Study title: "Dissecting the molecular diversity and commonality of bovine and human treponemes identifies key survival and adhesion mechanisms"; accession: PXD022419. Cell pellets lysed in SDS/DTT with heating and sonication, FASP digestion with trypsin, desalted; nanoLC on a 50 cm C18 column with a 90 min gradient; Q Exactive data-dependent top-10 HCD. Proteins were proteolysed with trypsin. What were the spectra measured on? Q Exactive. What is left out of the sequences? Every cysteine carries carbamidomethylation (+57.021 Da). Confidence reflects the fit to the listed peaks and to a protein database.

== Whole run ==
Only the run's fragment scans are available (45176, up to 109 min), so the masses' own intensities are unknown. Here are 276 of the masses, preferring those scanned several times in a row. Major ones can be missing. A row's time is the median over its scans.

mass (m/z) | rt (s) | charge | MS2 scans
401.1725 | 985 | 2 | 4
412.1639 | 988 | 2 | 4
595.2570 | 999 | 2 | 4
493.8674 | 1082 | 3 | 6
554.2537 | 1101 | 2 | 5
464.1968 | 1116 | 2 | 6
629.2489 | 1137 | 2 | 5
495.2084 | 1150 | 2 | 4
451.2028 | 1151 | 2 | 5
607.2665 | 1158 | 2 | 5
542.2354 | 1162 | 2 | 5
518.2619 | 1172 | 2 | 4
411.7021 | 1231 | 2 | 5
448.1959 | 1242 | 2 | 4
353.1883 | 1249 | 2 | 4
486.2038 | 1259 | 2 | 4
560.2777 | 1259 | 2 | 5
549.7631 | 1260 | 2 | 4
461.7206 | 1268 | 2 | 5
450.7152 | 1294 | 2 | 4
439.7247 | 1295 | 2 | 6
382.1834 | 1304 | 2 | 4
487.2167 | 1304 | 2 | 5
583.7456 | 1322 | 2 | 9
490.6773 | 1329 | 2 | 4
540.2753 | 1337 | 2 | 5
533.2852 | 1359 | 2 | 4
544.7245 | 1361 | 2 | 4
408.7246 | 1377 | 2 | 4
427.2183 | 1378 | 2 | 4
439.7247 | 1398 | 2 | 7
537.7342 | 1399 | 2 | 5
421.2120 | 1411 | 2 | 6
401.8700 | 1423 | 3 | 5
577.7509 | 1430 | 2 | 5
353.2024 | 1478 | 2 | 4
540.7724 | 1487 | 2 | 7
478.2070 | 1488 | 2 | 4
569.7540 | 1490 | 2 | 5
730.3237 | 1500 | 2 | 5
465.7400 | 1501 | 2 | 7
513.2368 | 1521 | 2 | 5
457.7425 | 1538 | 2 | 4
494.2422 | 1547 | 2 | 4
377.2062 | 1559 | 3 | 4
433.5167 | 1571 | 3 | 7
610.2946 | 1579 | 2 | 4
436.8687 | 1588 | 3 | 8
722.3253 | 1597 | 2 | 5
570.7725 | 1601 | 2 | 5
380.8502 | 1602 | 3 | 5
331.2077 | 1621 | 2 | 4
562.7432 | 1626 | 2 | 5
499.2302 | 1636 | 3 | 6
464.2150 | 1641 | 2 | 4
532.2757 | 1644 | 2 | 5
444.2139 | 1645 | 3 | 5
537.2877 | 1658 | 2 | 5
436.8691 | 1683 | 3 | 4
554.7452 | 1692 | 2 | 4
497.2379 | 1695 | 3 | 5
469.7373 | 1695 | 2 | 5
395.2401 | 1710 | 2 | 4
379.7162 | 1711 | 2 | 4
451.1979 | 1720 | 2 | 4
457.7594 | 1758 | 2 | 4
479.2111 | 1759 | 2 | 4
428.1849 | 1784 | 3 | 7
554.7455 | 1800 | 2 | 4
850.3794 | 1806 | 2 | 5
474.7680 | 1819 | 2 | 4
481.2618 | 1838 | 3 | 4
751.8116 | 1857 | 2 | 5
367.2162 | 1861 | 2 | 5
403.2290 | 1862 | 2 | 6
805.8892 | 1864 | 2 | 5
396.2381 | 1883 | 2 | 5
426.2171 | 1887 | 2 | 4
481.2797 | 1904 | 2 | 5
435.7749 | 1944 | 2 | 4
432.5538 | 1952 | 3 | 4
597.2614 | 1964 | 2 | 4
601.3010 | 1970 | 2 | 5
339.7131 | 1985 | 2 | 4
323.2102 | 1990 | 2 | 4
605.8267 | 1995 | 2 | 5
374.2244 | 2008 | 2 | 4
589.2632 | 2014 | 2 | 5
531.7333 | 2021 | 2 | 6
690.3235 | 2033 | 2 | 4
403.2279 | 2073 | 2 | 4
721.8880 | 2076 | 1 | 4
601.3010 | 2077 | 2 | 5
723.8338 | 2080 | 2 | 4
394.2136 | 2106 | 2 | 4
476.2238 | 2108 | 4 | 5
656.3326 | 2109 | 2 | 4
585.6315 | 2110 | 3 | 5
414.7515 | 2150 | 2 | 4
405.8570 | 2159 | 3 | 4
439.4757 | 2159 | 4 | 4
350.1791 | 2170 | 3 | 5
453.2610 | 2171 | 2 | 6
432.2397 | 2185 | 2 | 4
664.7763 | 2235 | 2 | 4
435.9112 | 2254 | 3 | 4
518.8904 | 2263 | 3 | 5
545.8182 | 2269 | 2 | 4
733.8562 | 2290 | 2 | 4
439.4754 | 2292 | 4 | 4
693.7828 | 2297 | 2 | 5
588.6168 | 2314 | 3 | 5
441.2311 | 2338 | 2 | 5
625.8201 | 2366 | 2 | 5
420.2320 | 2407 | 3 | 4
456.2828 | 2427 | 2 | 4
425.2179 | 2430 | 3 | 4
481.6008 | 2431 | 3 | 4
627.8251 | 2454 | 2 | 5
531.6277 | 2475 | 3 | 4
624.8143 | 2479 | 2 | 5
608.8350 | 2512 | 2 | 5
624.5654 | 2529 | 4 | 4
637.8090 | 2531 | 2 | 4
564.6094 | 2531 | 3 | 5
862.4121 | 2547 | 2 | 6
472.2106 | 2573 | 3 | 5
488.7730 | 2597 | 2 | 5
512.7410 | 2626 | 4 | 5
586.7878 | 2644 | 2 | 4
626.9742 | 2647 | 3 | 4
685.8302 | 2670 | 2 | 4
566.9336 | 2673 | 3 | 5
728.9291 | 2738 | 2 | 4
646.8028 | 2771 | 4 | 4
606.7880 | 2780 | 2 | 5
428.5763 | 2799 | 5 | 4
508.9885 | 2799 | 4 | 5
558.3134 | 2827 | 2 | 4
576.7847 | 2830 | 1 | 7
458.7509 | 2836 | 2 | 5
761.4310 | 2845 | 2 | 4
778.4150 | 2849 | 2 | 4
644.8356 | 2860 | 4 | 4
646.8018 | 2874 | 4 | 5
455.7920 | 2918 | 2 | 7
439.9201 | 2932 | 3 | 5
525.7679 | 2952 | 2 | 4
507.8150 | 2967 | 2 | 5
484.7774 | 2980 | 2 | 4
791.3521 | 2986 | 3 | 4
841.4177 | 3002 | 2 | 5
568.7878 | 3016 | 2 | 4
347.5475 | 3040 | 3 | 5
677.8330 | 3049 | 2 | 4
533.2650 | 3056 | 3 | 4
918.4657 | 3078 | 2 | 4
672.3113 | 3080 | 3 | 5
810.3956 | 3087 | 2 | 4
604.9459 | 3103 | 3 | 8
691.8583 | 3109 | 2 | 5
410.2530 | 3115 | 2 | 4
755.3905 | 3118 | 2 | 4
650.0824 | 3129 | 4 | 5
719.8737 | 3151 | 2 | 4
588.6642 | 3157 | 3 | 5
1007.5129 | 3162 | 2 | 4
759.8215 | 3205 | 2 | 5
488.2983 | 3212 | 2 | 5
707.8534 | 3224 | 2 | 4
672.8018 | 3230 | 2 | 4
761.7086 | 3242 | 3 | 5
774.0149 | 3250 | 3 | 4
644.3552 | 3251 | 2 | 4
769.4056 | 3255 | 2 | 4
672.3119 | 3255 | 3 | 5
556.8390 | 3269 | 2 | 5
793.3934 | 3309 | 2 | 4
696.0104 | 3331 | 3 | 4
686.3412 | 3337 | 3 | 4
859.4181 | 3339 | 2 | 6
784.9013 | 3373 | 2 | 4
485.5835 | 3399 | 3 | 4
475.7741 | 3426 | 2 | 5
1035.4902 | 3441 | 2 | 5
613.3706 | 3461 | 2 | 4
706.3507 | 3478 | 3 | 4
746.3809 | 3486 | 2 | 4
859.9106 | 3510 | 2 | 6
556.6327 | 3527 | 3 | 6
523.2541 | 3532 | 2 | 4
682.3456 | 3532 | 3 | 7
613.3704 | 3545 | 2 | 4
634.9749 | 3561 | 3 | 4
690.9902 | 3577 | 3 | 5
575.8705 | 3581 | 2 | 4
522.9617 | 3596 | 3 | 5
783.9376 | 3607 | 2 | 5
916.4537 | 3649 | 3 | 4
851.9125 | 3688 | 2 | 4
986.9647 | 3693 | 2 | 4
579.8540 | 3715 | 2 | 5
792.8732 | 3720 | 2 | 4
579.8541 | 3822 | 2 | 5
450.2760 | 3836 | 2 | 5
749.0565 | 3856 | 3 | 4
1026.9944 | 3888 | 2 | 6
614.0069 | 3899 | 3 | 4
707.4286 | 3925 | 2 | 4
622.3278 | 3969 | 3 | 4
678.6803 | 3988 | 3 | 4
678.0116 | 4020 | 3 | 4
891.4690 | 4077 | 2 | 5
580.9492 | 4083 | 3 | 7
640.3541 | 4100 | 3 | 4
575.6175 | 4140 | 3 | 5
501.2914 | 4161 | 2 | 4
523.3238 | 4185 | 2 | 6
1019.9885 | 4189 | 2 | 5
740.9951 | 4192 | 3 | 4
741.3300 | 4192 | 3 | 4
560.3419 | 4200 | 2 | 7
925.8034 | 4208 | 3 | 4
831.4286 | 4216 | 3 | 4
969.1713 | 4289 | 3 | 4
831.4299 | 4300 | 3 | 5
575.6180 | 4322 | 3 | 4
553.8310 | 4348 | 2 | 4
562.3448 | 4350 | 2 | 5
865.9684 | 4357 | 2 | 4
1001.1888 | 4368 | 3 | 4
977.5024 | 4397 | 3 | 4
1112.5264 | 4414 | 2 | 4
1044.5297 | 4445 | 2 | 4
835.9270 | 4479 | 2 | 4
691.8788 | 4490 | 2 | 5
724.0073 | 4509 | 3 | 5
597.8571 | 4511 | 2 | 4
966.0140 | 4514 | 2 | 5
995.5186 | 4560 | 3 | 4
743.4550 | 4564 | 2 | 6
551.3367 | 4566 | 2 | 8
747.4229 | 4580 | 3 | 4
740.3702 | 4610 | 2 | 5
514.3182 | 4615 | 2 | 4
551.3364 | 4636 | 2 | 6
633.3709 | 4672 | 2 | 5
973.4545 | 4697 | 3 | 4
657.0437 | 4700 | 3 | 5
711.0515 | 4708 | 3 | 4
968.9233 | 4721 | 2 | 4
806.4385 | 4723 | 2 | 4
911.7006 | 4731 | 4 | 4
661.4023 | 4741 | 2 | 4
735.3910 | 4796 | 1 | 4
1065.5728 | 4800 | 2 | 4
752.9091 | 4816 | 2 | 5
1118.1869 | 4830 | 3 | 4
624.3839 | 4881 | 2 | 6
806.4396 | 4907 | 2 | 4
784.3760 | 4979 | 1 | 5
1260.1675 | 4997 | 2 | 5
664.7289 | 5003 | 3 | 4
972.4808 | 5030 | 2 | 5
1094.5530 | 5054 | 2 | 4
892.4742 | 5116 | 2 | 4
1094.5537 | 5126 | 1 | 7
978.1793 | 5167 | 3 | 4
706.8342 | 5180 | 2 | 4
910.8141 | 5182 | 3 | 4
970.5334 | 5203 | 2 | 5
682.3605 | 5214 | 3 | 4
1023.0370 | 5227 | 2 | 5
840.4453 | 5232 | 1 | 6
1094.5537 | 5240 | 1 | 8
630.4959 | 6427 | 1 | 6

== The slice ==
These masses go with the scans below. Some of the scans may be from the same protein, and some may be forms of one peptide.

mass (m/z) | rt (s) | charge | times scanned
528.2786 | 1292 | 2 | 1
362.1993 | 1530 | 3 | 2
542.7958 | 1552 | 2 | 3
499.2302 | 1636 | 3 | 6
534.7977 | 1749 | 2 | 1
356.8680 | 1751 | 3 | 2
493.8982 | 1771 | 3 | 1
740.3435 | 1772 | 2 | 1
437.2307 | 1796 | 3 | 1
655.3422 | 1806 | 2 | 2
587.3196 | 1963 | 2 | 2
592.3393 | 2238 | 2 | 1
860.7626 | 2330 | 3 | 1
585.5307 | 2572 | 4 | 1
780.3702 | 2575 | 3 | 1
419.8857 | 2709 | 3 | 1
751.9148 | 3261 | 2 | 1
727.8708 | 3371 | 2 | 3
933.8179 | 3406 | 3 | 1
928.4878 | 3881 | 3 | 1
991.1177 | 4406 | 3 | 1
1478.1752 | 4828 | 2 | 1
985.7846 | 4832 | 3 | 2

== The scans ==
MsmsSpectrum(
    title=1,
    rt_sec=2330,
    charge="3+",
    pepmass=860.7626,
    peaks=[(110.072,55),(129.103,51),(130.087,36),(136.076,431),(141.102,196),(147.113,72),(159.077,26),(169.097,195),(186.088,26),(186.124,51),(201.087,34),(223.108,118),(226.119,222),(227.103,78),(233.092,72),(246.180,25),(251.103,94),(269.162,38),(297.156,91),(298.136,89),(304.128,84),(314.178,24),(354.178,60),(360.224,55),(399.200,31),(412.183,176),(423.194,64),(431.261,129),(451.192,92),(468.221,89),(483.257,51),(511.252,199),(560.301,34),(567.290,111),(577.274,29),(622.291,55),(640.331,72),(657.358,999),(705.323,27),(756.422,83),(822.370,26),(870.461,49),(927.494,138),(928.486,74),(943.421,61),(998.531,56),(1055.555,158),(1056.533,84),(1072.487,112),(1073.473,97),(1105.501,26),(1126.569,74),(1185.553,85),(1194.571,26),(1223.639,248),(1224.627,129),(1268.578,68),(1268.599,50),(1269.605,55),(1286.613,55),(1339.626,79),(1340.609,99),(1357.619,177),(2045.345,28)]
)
Annotation: y1 +K = 147.113 | y2 +V = 246.180 | y3 +N = 360.224 | y4 +A = 431.261 | y5 +E = 560.301 | y6 +P = 657.358 | y7 +V = 756.422 | y8 +N = 870.461 | y9 +G = 927.494 | y10 +A = 998.531 | y11 +G = 1055.555 | y12 +A = 1126.569 | y13 +P = 1223.639 | b2 +YS = 251.103 | b8 = 943.421 | b9 +E = 1072.487 | b10 +I = 1185.553 | b11 +T = 1286.613 | b12 +A = 1357.619 | y1-H2O = 129.103 | y1-NH3 = 130.087 | y6-NH3 = 640.331 | y21-H2O^2+ = 1056.533 | b2-H2O = 233.092 | b3-H2O = 304.128 | b11-H2O = 1268.599 | b12-H2O = 1339.626 | b12-NH3 = 1340.609 | a2 = 223.108 | internal AP-CO = 141.102 | internal SA = 159.077 | internal AP = 169.097 | internal AN = 186.088 | internal AE = 201.087 | internal PAG = 226.119 | internal PE = 227.103 | internal APAG = 297.156 | internal PAGAG = 354.178 | internal PEAN = 412.183 | internal PAGAGN = 468.221 | internal PEANV = 511.252 | immonium H = 110.072 | immonium Y = 136.076 | b11-H2O isotope = 1269.605
Match: YSAELQNHEITAPAGAGNVPEANVK
Probability: 99%
Other candidates: none
From: Glycine reductase complex protein GrdC (grdC, S6A7X5, Treponema pedis)

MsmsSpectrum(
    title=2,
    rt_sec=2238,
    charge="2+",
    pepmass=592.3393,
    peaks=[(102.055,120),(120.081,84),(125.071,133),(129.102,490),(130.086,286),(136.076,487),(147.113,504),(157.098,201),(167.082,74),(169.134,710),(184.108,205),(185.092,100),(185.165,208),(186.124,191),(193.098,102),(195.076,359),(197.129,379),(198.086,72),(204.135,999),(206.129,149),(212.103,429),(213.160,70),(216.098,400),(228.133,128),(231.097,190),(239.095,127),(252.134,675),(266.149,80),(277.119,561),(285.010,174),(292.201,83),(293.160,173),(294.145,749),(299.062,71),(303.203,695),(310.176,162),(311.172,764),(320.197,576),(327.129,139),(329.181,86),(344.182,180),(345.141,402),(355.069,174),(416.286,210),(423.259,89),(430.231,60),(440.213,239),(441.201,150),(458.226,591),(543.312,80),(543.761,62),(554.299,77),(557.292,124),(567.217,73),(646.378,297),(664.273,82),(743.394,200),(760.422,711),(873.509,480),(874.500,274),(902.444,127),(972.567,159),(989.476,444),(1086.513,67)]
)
Annotation: y1 +K = 147.113 | y2 +G = 204.135 | y3 +V = 303.203 | y4 +I = 416.286 | y6 +TE = 646.378 | y7 +N = 760.422 | y8 +I = 873.509 | y9 +V = 972.567 | b2 +NP = 212.103 | b3 +V = 311.172 | y1-H2O = 129.102 | y1-NH3 = 130.086 | y2-H2O = 186.124 | y7-NH3 = 743.394 | b2-NH3 = 195.076 | b3-H2O = 293.160 | b3-NH3 = 294.145 | a2 = 184.108 | internal VG = 157.098 | internal PV-CO = 169.134 | internal VI-CO = 185.165 | internal PV = 197.129 | internal NT-H2O = 198.086 | internal VI = 213.160 | internal NT = 216.098 | internal IN = 228.133 | internal TE = 231.097 | internal NTE-H2O = 327.129 | internal INT = 329.181 | internal TEI = 344.182 | internal NTE = 345.141 | internal INTE = 458.226 | immonium E = 102.055
Match: NPVINTEIVGK
Probability: 99%
Other candidates: none
From: Glycine reductase complex protein GrdC (grdC, S6A7X5, Treponema pedis)

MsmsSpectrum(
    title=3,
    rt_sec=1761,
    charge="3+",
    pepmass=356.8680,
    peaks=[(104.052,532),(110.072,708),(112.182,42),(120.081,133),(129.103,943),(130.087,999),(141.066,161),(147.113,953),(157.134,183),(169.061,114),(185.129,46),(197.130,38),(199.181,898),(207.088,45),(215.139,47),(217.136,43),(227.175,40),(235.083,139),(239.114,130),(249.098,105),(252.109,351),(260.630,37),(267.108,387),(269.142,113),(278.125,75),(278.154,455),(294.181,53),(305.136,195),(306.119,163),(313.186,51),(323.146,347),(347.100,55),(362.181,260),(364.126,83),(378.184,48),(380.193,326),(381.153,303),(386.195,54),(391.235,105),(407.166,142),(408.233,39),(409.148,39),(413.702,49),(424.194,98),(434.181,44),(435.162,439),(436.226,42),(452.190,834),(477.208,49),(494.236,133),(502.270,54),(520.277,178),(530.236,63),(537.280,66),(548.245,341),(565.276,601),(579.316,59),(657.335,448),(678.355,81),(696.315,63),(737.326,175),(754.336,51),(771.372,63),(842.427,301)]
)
Annotation: y1 +K = 147.113 | y2 +M = 278.154 | y3 +I = 391.235 | y4 +E = 520.277 | y5 +H = 657.335 | y6 +N = 771.372 | y6^2+ = 386.195 | y7 +A = 842.427 | b2 +LI = 227.175 | b6 = 678.355 | y1-H2O = 129.103 | y1-NH3 = 130.087 | y4-H2O = 502.270 | a2 = 199.181 | internal IA-CO = 157.134 | internal IA = 185.129 | internal HE-CO = 239.114 | internal HE-H2O = 249.098 | internal NH = 252.109 | internal HE = 267.108 | internal ANH = 323.146 | internal HEI-H2O = 362.181 | internal HEI = 380.193 | internal NHE = 381.153 | internal IANH = 436.226 | internal ANHE = 452.190 | internal NHEI = 494.236 | immonium M = 104.052 | immonium H = 110.072
Match: LIANHEIMK
Probability: 99%
Other candidates: none
From: Glycine reductase complex protein GrdC (grdC, S6A7X5, Treponema pedis)

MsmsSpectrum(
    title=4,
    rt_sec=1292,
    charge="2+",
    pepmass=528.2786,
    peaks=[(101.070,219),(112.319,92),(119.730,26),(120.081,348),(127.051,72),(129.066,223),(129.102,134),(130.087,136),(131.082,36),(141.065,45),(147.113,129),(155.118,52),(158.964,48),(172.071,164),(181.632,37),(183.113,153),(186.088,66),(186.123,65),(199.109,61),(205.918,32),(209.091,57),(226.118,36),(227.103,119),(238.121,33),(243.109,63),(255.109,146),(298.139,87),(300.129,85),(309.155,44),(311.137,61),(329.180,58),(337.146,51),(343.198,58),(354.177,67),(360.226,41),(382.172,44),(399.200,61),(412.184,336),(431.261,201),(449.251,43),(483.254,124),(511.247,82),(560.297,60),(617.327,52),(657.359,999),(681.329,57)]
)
Against scan 1, the neutral mass is about 1524.72 Da lighter. The peaks in common include scan 1's y1, y3, y4, y5 and y6.
Annotation: y1 +K = 147.113 | y3 +NV = 360.226 | y4 +A = 431.261 | y5 +E = 560.297 | y6 +P = 657.359 | y6^2+ = 329.180 | b2 +GA = 129.066 | b3 +G = 186.088 | b4 +N = 300.129 | b5 +V = 399.200 | y1-H2O = 129.102 | y1-NH3 = 130.087 | y3-NH3 = 343.198 | b5-NH3 = 382.172 | a2 = 101.070 | internal GN = 172.071 | internal PE-CO = 199.109 | internal PE-H2O = 209.091 | internal PE = 227.103 | internal AGN = 243.109 | internal PEA = 298.139 | internal PEAN = 412.184
Match: GAGNVPEANVK
Probability: 99%
Other candidates: none
From: Glycine reductase complex protein GrdC (grdC, S6A7X5, Treponema pedis)

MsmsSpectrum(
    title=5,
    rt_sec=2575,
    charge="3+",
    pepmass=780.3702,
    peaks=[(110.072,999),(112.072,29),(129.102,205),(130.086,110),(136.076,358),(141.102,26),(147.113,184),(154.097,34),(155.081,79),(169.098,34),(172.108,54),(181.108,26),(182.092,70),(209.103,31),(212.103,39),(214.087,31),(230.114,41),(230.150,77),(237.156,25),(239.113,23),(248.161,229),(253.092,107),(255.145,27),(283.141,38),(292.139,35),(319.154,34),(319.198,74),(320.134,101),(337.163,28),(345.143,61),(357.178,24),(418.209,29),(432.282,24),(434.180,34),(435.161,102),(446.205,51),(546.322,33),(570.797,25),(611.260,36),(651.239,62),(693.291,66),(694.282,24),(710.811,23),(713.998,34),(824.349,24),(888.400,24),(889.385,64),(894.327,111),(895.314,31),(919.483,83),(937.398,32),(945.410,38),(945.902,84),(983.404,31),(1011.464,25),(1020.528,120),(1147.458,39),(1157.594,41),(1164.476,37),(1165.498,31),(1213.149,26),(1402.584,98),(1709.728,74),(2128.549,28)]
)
Annotation: y1 +K = 147.113 | y2 +T = 248.161 | y3 +A = 319.198 | y4 +L = 432.282 | y5 +N = 546.322 | y8 +MLE = 919.483 | y9 +T = 1020.528 | y10 +H = 1157.594 | b3 +QAH = 337.163 | b13^2+ = 710.811 | y1-H2O = 129.102 | y1-NH3 = 130.086 | y2-H2O = 230.150 | y10-NH3^2+ = 570.797 | b2-H2O = 182.092 | b3-H2O = 319.154 | b3-NH3 = 320.134 | b4-H2O = 434.180 | b4-NH3 = 435.161 | b6-NH3 = 651.239 | b8-NH3 = 894.327 | b11-H2O = 1164.476 | b11-NH3 = 1165.498 | b13-H2O = 1402.584 | b15-NH3^2+ = 824.349 | b16-H2O^2+ = 888.400 | b17-H2O^2+ = 945.410 | b17-NH3^2+ = 945.902 | a2 = 172.108 | internal AH-CO = 181.108 | internal AH = 209.103 | internal HT = 239.113 | internal HD = 253.092 | internal ENL = 357.178 | immonium H = 110.072
Match: QAHDTDENLSAHTMLENLATK
Probability: 90%
Other candidates: none
From: Glycine reductase complex protein GrdC (grdC, S6A7X5, Treponema pedis)

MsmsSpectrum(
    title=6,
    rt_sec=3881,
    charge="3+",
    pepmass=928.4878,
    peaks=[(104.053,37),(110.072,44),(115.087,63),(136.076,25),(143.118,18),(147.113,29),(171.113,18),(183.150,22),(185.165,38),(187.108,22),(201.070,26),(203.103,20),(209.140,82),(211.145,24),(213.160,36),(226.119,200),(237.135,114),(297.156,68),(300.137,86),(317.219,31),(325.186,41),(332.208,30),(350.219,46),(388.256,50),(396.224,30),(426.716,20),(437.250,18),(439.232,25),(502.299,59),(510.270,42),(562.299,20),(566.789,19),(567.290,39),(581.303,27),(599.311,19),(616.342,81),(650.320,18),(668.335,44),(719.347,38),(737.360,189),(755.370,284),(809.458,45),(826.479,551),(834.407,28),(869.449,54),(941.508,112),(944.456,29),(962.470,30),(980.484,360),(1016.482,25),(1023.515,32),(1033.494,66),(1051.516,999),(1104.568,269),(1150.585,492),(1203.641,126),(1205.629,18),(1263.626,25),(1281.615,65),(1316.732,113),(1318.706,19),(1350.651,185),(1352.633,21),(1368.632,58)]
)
Annotation: y1 +K = 147.113 | y3 +GL = 317.219 | y4 +A = 388.256 | y5 +N = 502.299 | y6 +N = 616.342 | y8 +PL = 826.479 | y9 +D = 941.508 | y10 +Y = 1104.568 | y11 +V = 1203.641 | y12 +L = 1316.732 | b2 +HV = 237.135 | b3 +I = 350.219 | b4 +S = 437.250 | b6 +SG = 581.303 | b7 +S = 668.335 | b8 +S = 755.370 | b9^2+ +P = 426.716 | b10 +Q = 980.484 | b11 +A = 1051.516 | b12 +V = 1150.585 | b13 +M = 1281.615 | y6-NH3 = 599.311 | y8-NH3 = 809.458 | b3-H2O = 332.208 | b7-H2O = 650.320 | b8-H2O = 737.360 | b9-H2O = 834.407 | b10-H2O = 962.470 | b12-H2O^2+ = 566.789 | b12-NH3^2+ = 567.290 | b13-H2O = 1263.626 | b14-H2O = 1350.651 | a2 = 209.140 | internal AV-CO = 143.118 | internal AV = 171.113 | internal PL-CO = 183.150 | internal VI-CO = 185.165 | internal SV = 187.108 | internal PL = 211.145 | internal VI = 213.160 | internal PQ = 226.119 | internal PQA = 297.156 | internal PLN = 325.186 | internal PQAV = 396.224 | internal PLNN = 439.232 | internal PLNNA = 510.270 | immonium M = 104.053 | immonium H = 110.072 | immonium Y = 136.076
Match: HVISSGSSPQAVMSVLVYDPLNNAGLK
Probability: 99%
Other candidates: none
From: Glycine reductase complex protein GrdC (grdC, S6A7X5, Treponema pedis)

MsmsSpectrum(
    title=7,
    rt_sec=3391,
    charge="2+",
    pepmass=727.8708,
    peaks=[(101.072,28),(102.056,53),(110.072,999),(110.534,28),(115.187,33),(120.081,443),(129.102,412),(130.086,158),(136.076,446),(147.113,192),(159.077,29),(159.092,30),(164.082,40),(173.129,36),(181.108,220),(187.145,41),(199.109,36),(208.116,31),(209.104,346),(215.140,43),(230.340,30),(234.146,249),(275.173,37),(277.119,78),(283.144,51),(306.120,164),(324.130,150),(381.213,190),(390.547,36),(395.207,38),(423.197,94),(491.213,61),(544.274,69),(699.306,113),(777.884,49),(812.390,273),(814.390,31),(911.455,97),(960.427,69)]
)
Annotation: y1 +K = 147.113 | y2 +S = 234.146 | y3 +F = 381.213 | y4 +Y = 544.274 | b2 +HA = 209.104 | b3 +D = 324.130 | b4 +V = 423.197 | b6 +FE = 699.306 | b7 +L = 812.390 | b8 +V = 911.455 | y1-H2O = 129.102 | y1-NH3 = 130.086 | b3-H2O = 306.120 | a2 = 181.108 | internal FE = 277.119 | internal DVFE = 491.213 | immonium E = 102.056 | immonium H = 110.072 | immonium F = 120.081 | immonium Y = 136.076
Match: HADVFELVYFSK
Probability: 99%
Other candidates: none
From: Glycine reductase complex protein GrdC (grdC, S6A7X5, Treponema pedis)

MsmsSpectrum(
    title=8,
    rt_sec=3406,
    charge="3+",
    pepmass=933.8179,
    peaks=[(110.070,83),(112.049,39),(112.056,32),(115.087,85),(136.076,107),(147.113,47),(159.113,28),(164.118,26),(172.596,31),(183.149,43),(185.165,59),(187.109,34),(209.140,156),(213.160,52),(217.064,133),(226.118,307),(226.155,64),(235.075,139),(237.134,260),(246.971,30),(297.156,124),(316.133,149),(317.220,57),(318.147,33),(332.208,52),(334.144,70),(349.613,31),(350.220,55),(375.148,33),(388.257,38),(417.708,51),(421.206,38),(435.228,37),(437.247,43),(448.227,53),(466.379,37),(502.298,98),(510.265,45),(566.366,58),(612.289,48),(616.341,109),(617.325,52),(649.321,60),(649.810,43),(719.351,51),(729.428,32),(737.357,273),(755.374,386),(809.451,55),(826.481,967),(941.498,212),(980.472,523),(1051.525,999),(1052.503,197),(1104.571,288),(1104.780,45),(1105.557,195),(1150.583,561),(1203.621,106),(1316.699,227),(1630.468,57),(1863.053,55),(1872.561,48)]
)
Compared with scan 6, this peptide measures about 15.99 Da heavier. Recurring here: that scan's y3, y4, y5, y6, y8, y9, y10 and y11.
Annotation: y1 +K = 147.113 | y3 +GL = 317.220 | y3^2+ = 159.113 | y4 +A = 388.257 | y5 +N = 502.298 | y6 +N = 616.341 | y7 +L = 729.428 | y8 +P = 826.481 | y9 +D = 941.498 | y10 +Y = 1104.571 | y11 +V = 1203.621 | y12 +L = 1316.699 | b2 +HV = 237.134 | b3 +I = 350.220 | b4 +S = 437.247 | b8 = 755.374 | b10 +PQ = 980.472 | b11 +A = 1051.525 | b12 +V = 1150.583 | b13^2+ +M[+15.9949] = 649.321 | y8-NH3 = 809.451 | b3-H2O = 332.208 | b8-H2O = 737.357 | b9-H2O^2+ = 417.708 | a2 = 209.140 | internal VI-CO = 185.165 | internal SV = 187.109 | internal VI = 213.160 | internal M[+15.9949]S-H2O = 217.064 | internal PQ = 226.118 | internal M[+15.9949]S = 235.075 | internal PQA = 297.156 | internal VM[+15.9949]S-H2O = 316.133 | internal AVM[+15.9949] = 318.147 | internal VM[+15.9949]S = 334.144 | internal PLNNA = 510.265 | immonium H = 110.070 | immonium Y = 136.076
Match: HVISSGSSPQAVM[+15.9949]SVLVYDPLNNAGLK
Probability: 99%
Other candidates: none
From: Glycine reductase complex protein GrdC (grdC, S6A7X5, Treponema pedis)

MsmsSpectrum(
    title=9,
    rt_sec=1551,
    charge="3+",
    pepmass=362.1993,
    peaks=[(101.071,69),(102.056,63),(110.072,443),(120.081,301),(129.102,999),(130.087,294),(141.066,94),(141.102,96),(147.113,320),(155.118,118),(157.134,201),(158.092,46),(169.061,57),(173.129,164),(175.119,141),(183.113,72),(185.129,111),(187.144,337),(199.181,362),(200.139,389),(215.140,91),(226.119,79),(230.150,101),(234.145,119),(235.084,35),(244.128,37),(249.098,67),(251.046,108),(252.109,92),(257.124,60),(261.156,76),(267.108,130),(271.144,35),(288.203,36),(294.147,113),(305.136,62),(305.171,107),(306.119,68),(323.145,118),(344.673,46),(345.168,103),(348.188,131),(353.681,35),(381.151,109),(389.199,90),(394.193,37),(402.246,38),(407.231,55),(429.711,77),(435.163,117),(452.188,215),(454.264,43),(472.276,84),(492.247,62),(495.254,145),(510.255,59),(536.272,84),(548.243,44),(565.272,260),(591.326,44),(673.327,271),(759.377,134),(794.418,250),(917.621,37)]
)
Compared with scan 3, this peptide measures about 15.99 Da heavier. The peaks in common include that scan's y1. Shifted by that mass, divided by the ion's charge: that scan's y2 to 294.147, y3 to 407.231, y4 to 536.272, y5 to 673.327, y6^2+ to 394.193.
Annotation: y1 +K = 147.113 | y2 +M[+15.9949] = 294.147 | y3 +I = 407.231 | y4 +E = 536.272 | y5 +H = 673.327 | y6^2+ +N = 394.193 | y7^2+ +A = 429.711 | y1-H2O = 129.102 | y1-NH3 = 130.087 | y2-CH4SO = 230.150 | y4-CH4SO = 472.276 | y7-CH4SO = 794.418 | a2 = 199.181 | internal ANH = 323.145 | internal NHE = 381.151 | internal ANHE = 452.188 | immonium E = 102.056 | immonium H = 110.072
Match: LIANHEIM[+15.9949]K
Probability: 99%
Other candidates: none
From: Glycine reductase complex protein GrdC (grdC, S6A7X5, Treponema pedis)

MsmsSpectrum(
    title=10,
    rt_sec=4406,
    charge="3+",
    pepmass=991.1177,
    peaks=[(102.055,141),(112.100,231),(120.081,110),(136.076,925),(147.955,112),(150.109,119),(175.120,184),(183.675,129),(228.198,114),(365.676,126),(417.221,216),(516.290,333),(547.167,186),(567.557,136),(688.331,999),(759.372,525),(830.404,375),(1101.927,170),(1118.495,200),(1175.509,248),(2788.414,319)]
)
Annotation: y1 +R = 175.120 | y3 +NQ = 417.221 | y4 +V = 516.290 | y6 +GD = 688.331 | y7 +A = 759.372 | y8 +A = 830.404 | y11 +SEE = 1175.509 | b10 = 1118.495 | immonium E = 102.055 | immonium Y = 136.076
Match: LEGINM[+15.9949]SEVEYIIECSEEAAGDVNQR
Probability: 90%
Other candidates: none
From: Glycine reductase complex protein GrdC (grdC, S6A7X5, Treponema pedis)

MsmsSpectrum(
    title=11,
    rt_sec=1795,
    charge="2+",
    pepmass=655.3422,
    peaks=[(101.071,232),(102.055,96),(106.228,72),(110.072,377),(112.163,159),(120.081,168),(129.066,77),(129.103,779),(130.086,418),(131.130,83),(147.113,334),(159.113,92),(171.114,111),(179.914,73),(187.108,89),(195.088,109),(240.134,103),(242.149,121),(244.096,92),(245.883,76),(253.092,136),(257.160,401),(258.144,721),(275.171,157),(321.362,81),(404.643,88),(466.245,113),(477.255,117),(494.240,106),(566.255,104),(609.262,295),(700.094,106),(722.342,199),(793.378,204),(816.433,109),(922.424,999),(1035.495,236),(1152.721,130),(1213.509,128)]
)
Annotation: y1 +K = 147.113 | y2 +Q = 275.171 | y7 = 816.433 | y8^2+ +H = 477.255 | b2 +LG = 171.114 | b5 +EGH = 494.240 | b6 +D = 609.262 | b7 +I = 722.342 | b8 +A = 793.378 | b9 +E = 922.424 | b10 +I = 1035.495 | y1-H2O = 129.103 | y1-NH3 = 130.086 | y2-H2O = 257.160 | y2-NH3 = 258.144 | internal GH = 195.088 | internal IQ = 242.149 | internal HD = 253.092 | immonium Q = 101.071 | immonium E = 102.055 | immonium H = 110.072
Match: LGEGHDIAEIQK
Probability: 99%
Other candidates: none
From: Glycine reductase complex protein GrdC (grdC, S6A7X5, Treponema pedis)

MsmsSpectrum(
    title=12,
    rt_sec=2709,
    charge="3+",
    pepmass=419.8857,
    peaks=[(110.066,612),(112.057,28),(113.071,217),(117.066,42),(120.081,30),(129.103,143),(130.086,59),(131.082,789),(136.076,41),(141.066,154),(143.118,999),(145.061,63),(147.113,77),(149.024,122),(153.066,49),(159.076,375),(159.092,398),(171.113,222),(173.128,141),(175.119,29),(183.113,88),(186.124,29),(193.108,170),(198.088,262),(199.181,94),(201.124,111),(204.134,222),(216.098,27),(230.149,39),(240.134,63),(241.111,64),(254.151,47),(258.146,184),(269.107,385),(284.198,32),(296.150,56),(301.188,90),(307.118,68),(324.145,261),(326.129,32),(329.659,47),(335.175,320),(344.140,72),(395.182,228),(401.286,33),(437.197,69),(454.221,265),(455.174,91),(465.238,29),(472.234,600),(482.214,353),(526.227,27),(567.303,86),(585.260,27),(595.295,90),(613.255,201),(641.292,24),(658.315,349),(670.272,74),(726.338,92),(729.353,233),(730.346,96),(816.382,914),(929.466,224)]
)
Annotation: y1 +K = 147.113 | y2 +G = 204.134 | y3 +M = 335.175 | y4 +H = 472.234 | y5 +W = 658.315 | y5^2+ = 329.659 | y6 +A = 729.353 | y7 +S = 816.382 | y8 +L = 929.466 | y8^2+ = 465.238 | b2 +AS = 159.076 | b3 +G = 216.098 | y1-H2O = 129.103 | y1-NH3 = 130.086 | y2-H2O = 186.124 | y4-H2O = 454.221 | y5-NH3 = 641.292 | b2-H2O = 141.066 | b3-H2O = 198.088 | a2 = 131.082 | internal SG-CO = 117.066 | internal GI-CO = 143.118 | internal SG = 145.061 | internal GI = 171.113 | internal LS-CO = 173.128 | internal LS-H2O = 183.113 | internal LS = 201.124 | internal SGI-H2O = 240.134 | internal HM-CO = 241.111 | internal SGI = 258.146 | internal HM = 269.107 | internal GIL = 284.198 | internal WH-CO = 296.150 | internal WH = 324.145 | internal HMG = 326.129 | internal AWH = 395.182 | internal SAWH = 482.214 | internal AWHM = 526.227 | immonium W = 159.092
Match: ASGILSAWHMGK
Probability: 99%
Other candidates: none
From: Glycine reductase complex protein GrdC (grdC, S6A7X5, Treponema pedis)

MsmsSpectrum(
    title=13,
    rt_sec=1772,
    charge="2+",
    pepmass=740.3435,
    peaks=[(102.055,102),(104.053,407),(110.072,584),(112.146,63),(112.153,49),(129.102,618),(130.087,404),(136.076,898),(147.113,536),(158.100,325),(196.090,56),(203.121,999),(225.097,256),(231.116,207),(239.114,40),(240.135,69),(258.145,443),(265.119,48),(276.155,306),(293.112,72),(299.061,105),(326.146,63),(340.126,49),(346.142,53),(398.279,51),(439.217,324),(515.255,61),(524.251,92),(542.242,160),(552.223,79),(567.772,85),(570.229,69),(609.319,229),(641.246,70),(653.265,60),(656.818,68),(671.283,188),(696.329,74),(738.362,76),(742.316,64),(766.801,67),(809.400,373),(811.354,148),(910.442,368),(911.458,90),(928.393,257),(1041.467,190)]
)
Annotation: y1 +K = 147.113 | y2 +E = 276.155 | y3 +Y = 439.217 | y5 +GL = 609.319 | y6 +E = 738.362 | y7 +A = 809.400 | y8 +T = 910.442 | y9^2+ +H = 524.251 | y10^2+ +S = 567.772 | b2 +MV = 231.116 | b3 +D = 346.142 | b5 +SH = 570.229 | b6 +T = 671.283 | b7 +A = 742.316 | b9 +EG = 928.393 | b10 +L = 1041.467 | y1-H2O = 129.102 | y1-NH3 = 130.087 | y2-H2O = 258.145 | y9-H2O^2+ = 515.255 | b5-H2O = 552.223 | b6-H2O = 653.265 | a2 = 203.121 | internal SH = 225.097 | internal HT = 239.114 | internal YE-CO = 265.119 | internal YE = 293.112 | internal SHT = 326.146 | internal DSH = 340.126 | immonium E = 102.055 | immonium M = 104.053 | immonium H = 110.072 | immonium Y = 136.076
Match: MVDSHTAEGLYEK
Probability: 99%
Other candidates: none
From: Glycine reductase complex protein GrdC (grdC, S6A7X5, Treponema pedis)

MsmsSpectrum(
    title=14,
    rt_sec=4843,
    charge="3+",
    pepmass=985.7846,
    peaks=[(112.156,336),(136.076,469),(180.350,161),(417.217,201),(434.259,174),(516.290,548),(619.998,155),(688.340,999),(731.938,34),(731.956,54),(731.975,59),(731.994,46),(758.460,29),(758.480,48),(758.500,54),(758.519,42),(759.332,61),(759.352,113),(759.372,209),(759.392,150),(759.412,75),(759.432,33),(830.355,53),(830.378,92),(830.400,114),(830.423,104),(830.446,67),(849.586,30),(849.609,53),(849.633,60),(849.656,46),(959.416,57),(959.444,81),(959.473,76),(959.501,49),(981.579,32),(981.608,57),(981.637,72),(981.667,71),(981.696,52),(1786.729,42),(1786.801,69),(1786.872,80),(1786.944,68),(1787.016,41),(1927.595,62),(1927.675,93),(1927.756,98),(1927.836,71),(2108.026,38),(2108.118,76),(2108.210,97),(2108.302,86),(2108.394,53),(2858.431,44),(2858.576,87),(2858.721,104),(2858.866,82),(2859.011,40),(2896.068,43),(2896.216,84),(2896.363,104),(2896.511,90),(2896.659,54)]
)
Compared with scan 10, this peptide measures about 16.00 Da lighter. The peaks in common include scan 10's y3, y4, y6, y7 and y8.
Annotation: y3 +NQR = 417.217 | y4 +V = 516.290 | y6 +GD = 688.340 | y7 +A = 759.372 | y8 +A = 830.400 | y9 +E = 959.444 | immonium Y = 136.076
Match: LEGINMSEVEYIIECSEEAAGDVNQR
Probability: 60%
Other candidates: none
From: Glycine reductase complex protein GrdC (grdC, S6A7X5, Treponema pedis), if the peptide is right

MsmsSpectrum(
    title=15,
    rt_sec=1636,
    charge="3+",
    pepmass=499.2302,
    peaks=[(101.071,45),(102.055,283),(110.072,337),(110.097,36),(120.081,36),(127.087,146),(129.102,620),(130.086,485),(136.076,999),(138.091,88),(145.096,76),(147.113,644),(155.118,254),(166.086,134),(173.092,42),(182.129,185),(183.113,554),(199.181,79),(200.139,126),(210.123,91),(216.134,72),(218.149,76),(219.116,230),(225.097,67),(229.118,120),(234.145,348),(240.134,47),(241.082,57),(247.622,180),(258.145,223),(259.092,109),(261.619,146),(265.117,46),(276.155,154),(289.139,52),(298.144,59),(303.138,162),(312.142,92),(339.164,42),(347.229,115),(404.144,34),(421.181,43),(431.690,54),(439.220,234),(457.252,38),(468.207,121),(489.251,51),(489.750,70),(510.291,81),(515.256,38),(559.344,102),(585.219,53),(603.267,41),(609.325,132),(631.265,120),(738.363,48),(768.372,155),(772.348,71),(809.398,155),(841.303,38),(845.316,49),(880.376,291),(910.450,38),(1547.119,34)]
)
Compared with scan 13, this peptide measures about 16.00 Da heavier. The peaks in common include that scan's y1, y2, y3, y5, y6, y7 and y8.
Annotation: y1 +K = 147.113 | y2 +E = 276.155 | y3 +Y = 439.220 | y5 +GL = 609.325 | y6 +E = 738.363 | y7 +A = 809.398 | y8 +T = 910.450 | y1-H2O = 129.102 | y1-NH3 = 130.086 | y2-H2O = 258.145 | y9-H2O^2+ = 515.256 | b2-CH4SO = 183.113 | b9-CH4SO = 880.376 | a2 = 219.116 | immonium E = 102.055 | immonium H = 110.072 | immonium Y = 136.076
Match: M[+15.9949]VDSHTAEGLYEK
Probability: 99%
Other candidates: none
From: Glycine reductase complex protein GrdC (grdC, S6A7X5, Treponema pedis)

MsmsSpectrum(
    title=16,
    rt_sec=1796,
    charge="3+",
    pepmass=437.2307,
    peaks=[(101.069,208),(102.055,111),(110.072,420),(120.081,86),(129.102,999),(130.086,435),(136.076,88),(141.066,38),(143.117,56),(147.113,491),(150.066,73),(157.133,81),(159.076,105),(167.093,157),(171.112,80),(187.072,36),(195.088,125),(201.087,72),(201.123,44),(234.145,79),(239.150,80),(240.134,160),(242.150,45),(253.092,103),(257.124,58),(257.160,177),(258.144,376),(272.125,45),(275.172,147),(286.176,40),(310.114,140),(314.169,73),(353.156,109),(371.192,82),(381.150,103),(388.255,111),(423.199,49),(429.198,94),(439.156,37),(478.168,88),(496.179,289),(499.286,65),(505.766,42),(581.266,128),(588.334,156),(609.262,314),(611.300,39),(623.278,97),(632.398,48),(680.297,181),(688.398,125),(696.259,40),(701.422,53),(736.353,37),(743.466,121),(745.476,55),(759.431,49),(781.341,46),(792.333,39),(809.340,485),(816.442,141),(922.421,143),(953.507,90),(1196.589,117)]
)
The same neutral mass as scan 11, in a different charge state and at about the same time. Recurring here: scan 11's b2, b6, b9, y1, y2 and y7.
Annotation: y1 +K = 147.113 | y2 +Q = 275.172 | y3 +I = 388.255 | y5 +AE = 588.334 | y6 +I = 701.422 | y7 +D = 816.442 | y8 +H = 953.507 | y9^2+ +G = 505.766 | y11 +GE = 1196.589 | b2 +LG = 171.112 | b6 = 609.262 | b9 +IAE = 922.421 | y1-H2O = 129.102 | y1-NH3 = 130.086 | y2-H2O = 257.160 | y2-NH3 = 258.144 | y4-H2O = 499.286 | a2 = 143.117 | a6 = 581.266 | internal GHD = 310.114 | internal IAE = 314.169 | internal EIQ = 371.192 | internal GEGH = 381.150 | internal GHDI = 423.199 | internal DIAE = 429.198 | internal EGHD = 439.156 | immonium Q = 101.069 | immonium E = 102.055 | immonium H = 110.072
Match: LGEGHDIAEIQK
Probability: 99%
Other candidates: none
From: Glycine reductase complex protein GrdC (grdC, S6A7X5, Treponema pedis)

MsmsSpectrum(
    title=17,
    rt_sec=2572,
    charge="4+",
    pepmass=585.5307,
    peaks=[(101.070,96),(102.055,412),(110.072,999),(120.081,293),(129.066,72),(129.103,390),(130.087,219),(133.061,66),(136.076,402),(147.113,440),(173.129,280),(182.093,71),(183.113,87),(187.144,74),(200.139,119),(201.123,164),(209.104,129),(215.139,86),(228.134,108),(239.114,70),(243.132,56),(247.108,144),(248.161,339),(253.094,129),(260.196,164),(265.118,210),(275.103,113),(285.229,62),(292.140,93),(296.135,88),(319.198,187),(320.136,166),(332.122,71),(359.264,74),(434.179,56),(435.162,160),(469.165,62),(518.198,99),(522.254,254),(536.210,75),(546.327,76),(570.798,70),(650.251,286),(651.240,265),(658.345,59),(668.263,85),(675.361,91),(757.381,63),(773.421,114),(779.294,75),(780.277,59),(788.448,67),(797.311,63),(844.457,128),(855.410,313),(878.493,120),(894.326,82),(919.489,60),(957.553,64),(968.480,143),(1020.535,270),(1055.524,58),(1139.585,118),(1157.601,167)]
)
The same neutral mass as scan 5, at another charge and at about the same time. Shared peaks include that scan's y1, y2, y3, y5, y8, y9 and y10.
Annotation: y1 +K = 147.113 | y2 +T = 248.161 | y3 +A = 319.198 | y5 +NL = 546.327 | y6 +E = 675.361 | y7 +L = 788.448 | y8 +M = 919.489 | y9 +T = 1020.535 | y10 +H = 1157.601 | y12^2+ +SA = 658.345 | b6 = 668.263 | b7 +E = 797.311 | y1-H2O = 129.103 | y1-NH3 = 130.087 | y10-H2O = 1139.585 | y10-NH3^2+ = 570.798 | b2-H2O = 182.093 | b3-NH3 = 320.136 | b4-H2O = 434.179 | b4-NH3 = 435.162 | b5-NH3 = 536.210 | b6-H2O = 650.251 | b6-NH3 = 651.240 | b7-H2O = 779.294 | b7-NH3 = 780.277 | b8-NH3 = 894.326 | a1 = 101.070 | internal LS-CO = 173.129 | internal LS-H2O = 183.113 | internal NL-CO = 200.139 | internal LS = 201.123 | internal AH = 209.104 | internal LE-CO = 215.139 | internal NL = 228.134 | internal HT = 239.114 | internal LE = 243.132 | internal HD = 253.094 | internal SAH = 296.135 | internal HDTD = 469.165 | immonium E = 102.055 | immonium H = 110.072
Match: QAHDTDENLSAHTMLENLATK
Probability: 99%
Other candidates: none
From: Glycine reductase complex protein GrdC (grdC, S6A7X5, Treponema pedis)

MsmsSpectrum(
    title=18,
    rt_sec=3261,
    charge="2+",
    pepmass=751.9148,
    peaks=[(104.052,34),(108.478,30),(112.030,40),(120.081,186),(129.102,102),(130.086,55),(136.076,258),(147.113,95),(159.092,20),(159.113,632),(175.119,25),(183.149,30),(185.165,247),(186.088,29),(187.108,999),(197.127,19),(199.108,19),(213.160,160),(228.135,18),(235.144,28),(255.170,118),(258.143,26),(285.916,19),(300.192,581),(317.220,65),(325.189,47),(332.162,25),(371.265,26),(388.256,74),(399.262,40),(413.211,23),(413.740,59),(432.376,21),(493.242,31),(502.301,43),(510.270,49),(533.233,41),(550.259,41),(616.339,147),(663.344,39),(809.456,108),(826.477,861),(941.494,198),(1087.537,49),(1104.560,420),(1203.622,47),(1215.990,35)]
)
Compared with scan 6, this peptide measures about 1280.63 Da lighter. Shared peaks include that scan's y3, y4, y5, y6, y8, y9, y10 and y11.
Annotation: y1 +K = 147.113 | y3 +GL = 317.220 | y4 +A = 388.256 | y5 +N = 502.301 | y6 +N = 616.339 | y8 +PL = 826.477 | y8^2+ = 413.740 | y9 +D = 941.494 | y10 +Y = 1104.560 | y11 +V = 1203.622 | b2 +SV = 187.108 | b3 +L = 300.192 | b4 +V = 399.262 | y1-H2O = 129.102 | y1-NH3 = 130.086 | y8-NH3 = 809.456 | y10-NH3 = 1087.537 | a2 = 159.113 | a4 = 371.265 | internal VL-CO = 185.165 | internal NA = 186.088 | internal VL = 213.160 | internal LN = 228.135 | internal PLN = 325.189 | internal LNNA = 413.211 | internal PLNNA = 510.270 | immonium Y = 136.076
Match: SVLVYDPLNNAGLK
Probability: 99%
Other candidates: none
From: Glycine reductase complex protein GrdC (grdC, S6A7X5, Treponema pedis)

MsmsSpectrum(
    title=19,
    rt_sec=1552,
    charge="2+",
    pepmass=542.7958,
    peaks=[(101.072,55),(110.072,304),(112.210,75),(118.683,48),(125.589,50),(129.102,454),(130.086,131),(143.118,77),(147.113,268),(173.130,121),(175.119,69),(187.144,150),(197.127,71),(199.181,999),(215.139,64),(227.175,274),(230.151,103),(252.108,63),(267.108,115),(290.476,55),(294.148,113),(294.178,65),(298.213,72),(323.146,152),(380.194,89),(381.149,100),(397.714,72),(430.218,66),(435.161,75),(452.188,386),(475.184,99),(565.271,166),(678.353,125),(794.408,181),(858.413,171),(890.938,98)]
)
Relative to scan 3, the neutral mass is about 15.99 Da heavier. Shared peaks include scan 3's b2, b6 and y1. Shifted by that mass: scan 3's y2 to 294.148, y7 to 858.413.
Annotation: y1 +K = 147.113 | y2 +M[+15.9949] = 294.148 | y7 = 858.413 | b2 +LI = 227.175 | b3 +A = 298.213 | b6 +NHE = 678.353 | y1-H2O = 129.102 | y1-NH3 = 130.086 | y2-CH4SO = 230.151 | a2 = 199.181 | internal NH = 252.108 | internal HE = 267.108 | internal ANH = 323.146 | internal HEI = 380.194 | internal NHE = 381.149 | internal ANHE = 452.188 | immonium H = 110.072
Match: LIANHEIM[+15.9949]K
Probability: 99%
Other candidates: none
From: Glycine reductase complex protein GrdC (grdC, S6A7X5, Treponema pedis)

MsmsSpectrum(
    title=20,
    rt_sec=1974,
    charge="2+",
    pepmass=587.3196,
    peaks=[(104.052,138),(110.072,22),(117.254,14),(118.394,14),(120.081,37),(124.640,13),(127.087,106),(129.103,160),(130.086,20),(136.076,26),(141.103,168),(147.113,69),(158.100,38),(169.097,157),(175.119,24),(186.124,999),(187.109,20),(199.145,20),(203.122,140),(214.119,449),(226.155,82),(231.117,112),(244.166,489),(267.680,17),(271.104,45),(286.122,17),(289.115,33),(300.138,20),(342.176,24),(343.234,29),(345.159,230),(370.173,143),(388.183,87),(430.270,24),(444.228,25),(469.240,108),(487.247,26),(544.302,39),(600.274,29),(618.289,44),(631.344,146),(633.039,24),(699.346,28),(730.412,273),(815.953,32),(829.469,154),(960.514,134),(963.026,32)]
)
Annotation: y1 +K = 147.113 | y2 +P = 244.166 | y3 +V = 343.234 | y4 +S = 430.270 | y6 +GG = 544.302 | y7 +S = 631.344 | y8 +V = 730.412 | y9 +V = 829.469 | y10 +M = 960.514 | b2 +NV = 214.119 | b3 +M = 345.159 | b4 +V = 444.228 | y1-H2O = 129.103 | y1-NH3 = 130.086 | y2-H2O = 226.155 | a2 = 186.124 | internal VS-H2O = 169.097 | internal VS = 187.109 | internal VV = 199.145 | internal VM-CO = 203.122 | internal VM = 231.117 | internal SGGS = 289.115 | immonium M = 104.052
Match: NVMVVSGGSVPK
Probability: 99%
Other candidates: none
From: Glycine reductase complex protein GrdC (grdC, S6A7X5, Treponema pedis)

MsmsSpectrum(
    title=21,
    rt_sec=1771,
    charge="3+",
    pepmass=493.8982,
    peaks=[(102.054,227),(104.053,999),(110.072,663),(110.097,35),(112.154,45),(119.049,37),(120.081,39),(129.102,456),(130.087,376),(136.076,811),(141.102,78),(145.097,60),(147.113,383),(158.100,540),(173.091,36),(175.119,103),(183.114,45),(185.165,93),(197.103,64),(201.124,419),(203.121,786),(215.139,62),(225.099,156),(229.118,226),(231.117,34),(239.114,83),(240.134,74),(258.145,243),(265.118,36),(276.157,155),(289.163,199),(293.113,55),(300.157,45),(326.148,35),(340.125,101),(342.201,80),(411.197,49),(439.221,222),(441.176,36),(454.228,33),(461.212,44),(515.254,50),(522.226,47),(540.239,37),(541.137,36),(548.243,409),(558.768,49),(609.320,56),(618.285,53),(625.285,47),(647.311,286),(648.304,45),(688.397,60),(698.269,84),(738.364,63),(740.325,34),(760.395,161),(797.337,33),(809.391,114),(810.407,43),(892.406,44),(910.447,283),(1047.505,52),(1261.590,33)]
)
The same neutral mass as scan 13, at another charge and at about the same time. Recurring here: scan 13's b2, y1, y2, y3, y5, y6, y7 and y8.
Annotation: y1 +K = 147.113 | y2 +E = 276.157 | y3 +Y = 439.221 | y5 +GL = 609.320 | y6 +E = 738.364 | y7 +A = 809.391 | y8 +T = 910.447 | y9 +H = 1047.505 | y11^2+ +DS = 625.285 | b2 +MV = 231.117 | y1-H2O = 129.102 | y1-NH3 = 130.087 | y2-H2O = 258.145 | y9-H2O^2+ = 515.254 | y10-H2O^2+ = 558.768 | a2 = 203.121 | internal TA-CO = 145.097 | internal TA = 173.091 | internal SH-CO = 197.103 | internal SH = 225.099 | internal HT = 239.114 | internal YE-CO = 265.118 | internal YE = 293.113 | internal DSH = 340.125 | immonium E = 102.054 | immonium M = 104.053 | immonium H = 110.072 | immonium Y = 136.076
Match: MVDSHTAEGLYEK
Probability: 99%
Other candidates: none
From: Glycine reductase complex protein GrdC (grdC, S6A7X5, Treponema pedis)
Probably co-isolated: DIIVSGDGGR (2+, m/z 494.76): y1 = 175.119 | b2 = 229.118 | y3 = 289.163 | b3 = 342.201 | y5 = 461.212 | y6 = 548.243 | y7 = 647.311 | y8 = 760.395

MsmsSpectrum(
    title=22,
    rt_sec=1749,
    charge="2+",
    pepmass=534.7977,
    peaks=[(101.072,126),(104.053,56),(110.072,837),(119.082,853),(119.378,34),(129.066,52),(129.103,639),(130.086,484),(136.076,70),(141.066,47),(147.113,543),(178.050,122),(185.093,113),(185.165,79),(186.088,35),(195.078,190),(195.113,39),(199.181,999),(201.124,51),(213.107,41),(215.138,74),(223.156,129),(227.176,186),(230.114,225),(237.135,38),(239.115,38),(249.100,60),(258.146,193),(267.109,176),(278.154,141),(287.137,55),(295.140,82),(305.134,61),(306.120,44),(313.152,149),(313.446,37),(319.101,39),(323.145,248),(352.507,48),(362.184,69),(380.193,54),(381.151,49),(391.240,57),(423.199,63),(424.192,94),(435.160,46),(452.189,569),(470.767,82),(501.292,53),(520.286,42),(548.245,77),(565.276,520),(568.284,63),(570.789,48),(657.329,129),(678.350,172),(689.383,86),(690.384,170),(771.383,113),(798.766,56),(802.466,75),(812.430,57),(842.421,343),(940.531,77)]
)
Same neutral mass as scan 3, in a different charge state and at about the same time. Recurring here: scan 3's b2, y1, y2, y3, y4, y6 and y7.
Annotation: y1 +K = 147.113 | y2 +M = 278.154 | y3 +I = 391.240 | y4 +E = 520.286 | y6 +NH = 771.383 | y7 +A = 842.421 | b2 +LI = 227.176 | y1-H2O = 129.103 | y1-NH3 = 130.086 | a2 = 199.181 | internal ANH = 323.145 | internal HEI-H2O = 362.184 | internal HEI = 380.193 | internal NHE = 381.151 | internal ANHE = 452.189 | immonium M = 104.053 | immonium H = 110.072
Match: LIANHEIMK
Probability: 99%
Other candidates: none
From: Glycine reductase complex protein GrdC (grdC, S6A7X5, Treponema pedis)

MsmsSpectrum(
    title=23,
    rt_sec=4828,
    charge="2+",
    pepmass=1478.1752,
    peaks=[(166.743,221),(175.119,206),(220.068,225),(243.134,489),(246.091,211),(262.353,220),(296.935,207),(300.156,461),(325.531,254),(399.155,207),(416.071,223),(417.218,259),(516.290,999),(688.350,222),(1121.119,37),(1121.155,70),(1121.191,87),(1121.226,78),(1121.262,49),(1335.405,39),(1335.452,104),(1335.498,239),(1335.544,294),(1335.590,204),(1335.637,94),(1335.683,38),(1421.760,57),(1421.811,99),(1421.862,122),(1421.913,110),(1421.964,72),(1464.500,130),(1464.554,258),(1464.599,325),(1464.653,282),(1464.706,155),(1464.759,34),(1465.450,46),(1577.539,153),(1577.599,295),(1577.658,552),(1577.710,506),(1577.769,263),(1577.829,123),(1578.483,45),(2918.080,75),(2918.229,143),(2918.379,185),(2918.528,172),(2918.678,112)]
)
Relative to scan 10, this peptide measures about 16.00 Da lighter. Recurring here: scan 10's y1, y3 and y4.
Annotation: y1 +R = 175.119 | y3 +NQ = 417.218 | y4 +V = 516.290 | y6 +GD = 688.350 | y12 = 1335.544 | y13 +E = 1464.599 | y14 +I = 1577.710 | b2 +LE = 243.134 | b3 +G = 300.156
Match: LEGINMSEVEYIIECSEEAAGDVNQR
Probability: 90%
Other candidates: none
From: Glycine reductase complex protein GrdC (grdC, S6A7X5, Treponema pedis)

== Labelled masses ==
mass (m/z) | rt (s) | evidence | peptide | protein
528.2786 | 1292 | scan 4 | GAGNVPEANVK | grdC
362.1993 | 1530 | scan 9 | LIANHEIM[+15.9949]K | grdC
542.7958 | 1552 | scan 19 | LIANHEIM[+15.9949]K | grdC
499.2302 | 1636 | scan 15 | M[+15.9949]VDSHTAEGLYEK | grdC
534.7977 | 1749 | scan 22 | LIANHEIMK | grdC
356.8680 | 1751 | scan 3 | LIANHEIMK | grdC
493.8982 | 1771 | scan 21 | MVDSHTAEGLYEK | grdC
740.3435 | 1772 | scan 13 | MVDSHTAEGLYEK | grdC
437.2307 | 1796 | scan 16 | LGEGHDIAEIQK | grdC
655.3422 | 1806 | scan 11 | LGEGHDIAEIQK | grdC
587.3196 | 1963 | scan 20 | NVMVVSGGSVPK | grdC
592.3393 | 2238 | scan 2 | NPVINTEIVGK | grdC
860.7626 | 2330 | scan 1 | YSAELQNHEITAPAGAGNVPEANVK | grdC
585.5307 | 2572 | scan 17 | QAHDTDENLSAHTMLENLATK | grdC
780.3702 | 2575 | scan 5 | QAHDTDENLSAHTMLENLATK | grdC
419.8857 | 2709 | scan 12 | ASGILSAWHMGK | grdC
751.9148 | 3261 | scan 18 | SVLVYDPLNNAGLK | grdC
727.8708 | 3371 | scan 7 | HADVFELVYFSK | grdC
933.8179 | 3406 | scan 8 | HVISSGSSPQAVM[+15.9949]SVLVYDPLNNAGLK | grdC
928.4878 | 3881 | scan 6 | HVISSGSSPQAVMSVLVYDPLNNAGLK | grdC
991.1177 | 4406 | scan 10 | LEGINM[+15.9949]SEVEYIIECSEEAAGDVNQR | grdC
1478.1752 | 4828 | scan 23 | LEGINMSEVEYIIECSEEAAGDVNQR | grdC
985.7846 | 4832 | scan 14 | LEGINMSEVEYIIECSEEAAGDVNQR (uncertain) | grdC, if the peptide is right

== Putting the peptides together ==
- Scans 1, 2, 3, 4, 5, 6, 7, 8, 9, 10, 11, 12, 13, 15, 16, 17, 18, 19, 20, 21, 22 and 23: 13 peptides of Glycine reductase complex protein GrdC (grdC, S6A7X5, Treponema pedis). These scans cover residues 106-117, 126-134, 140-164, 173-231, 279-290, 324-361 and 368-392 of its 512 residues. Scan 14 may belong here too.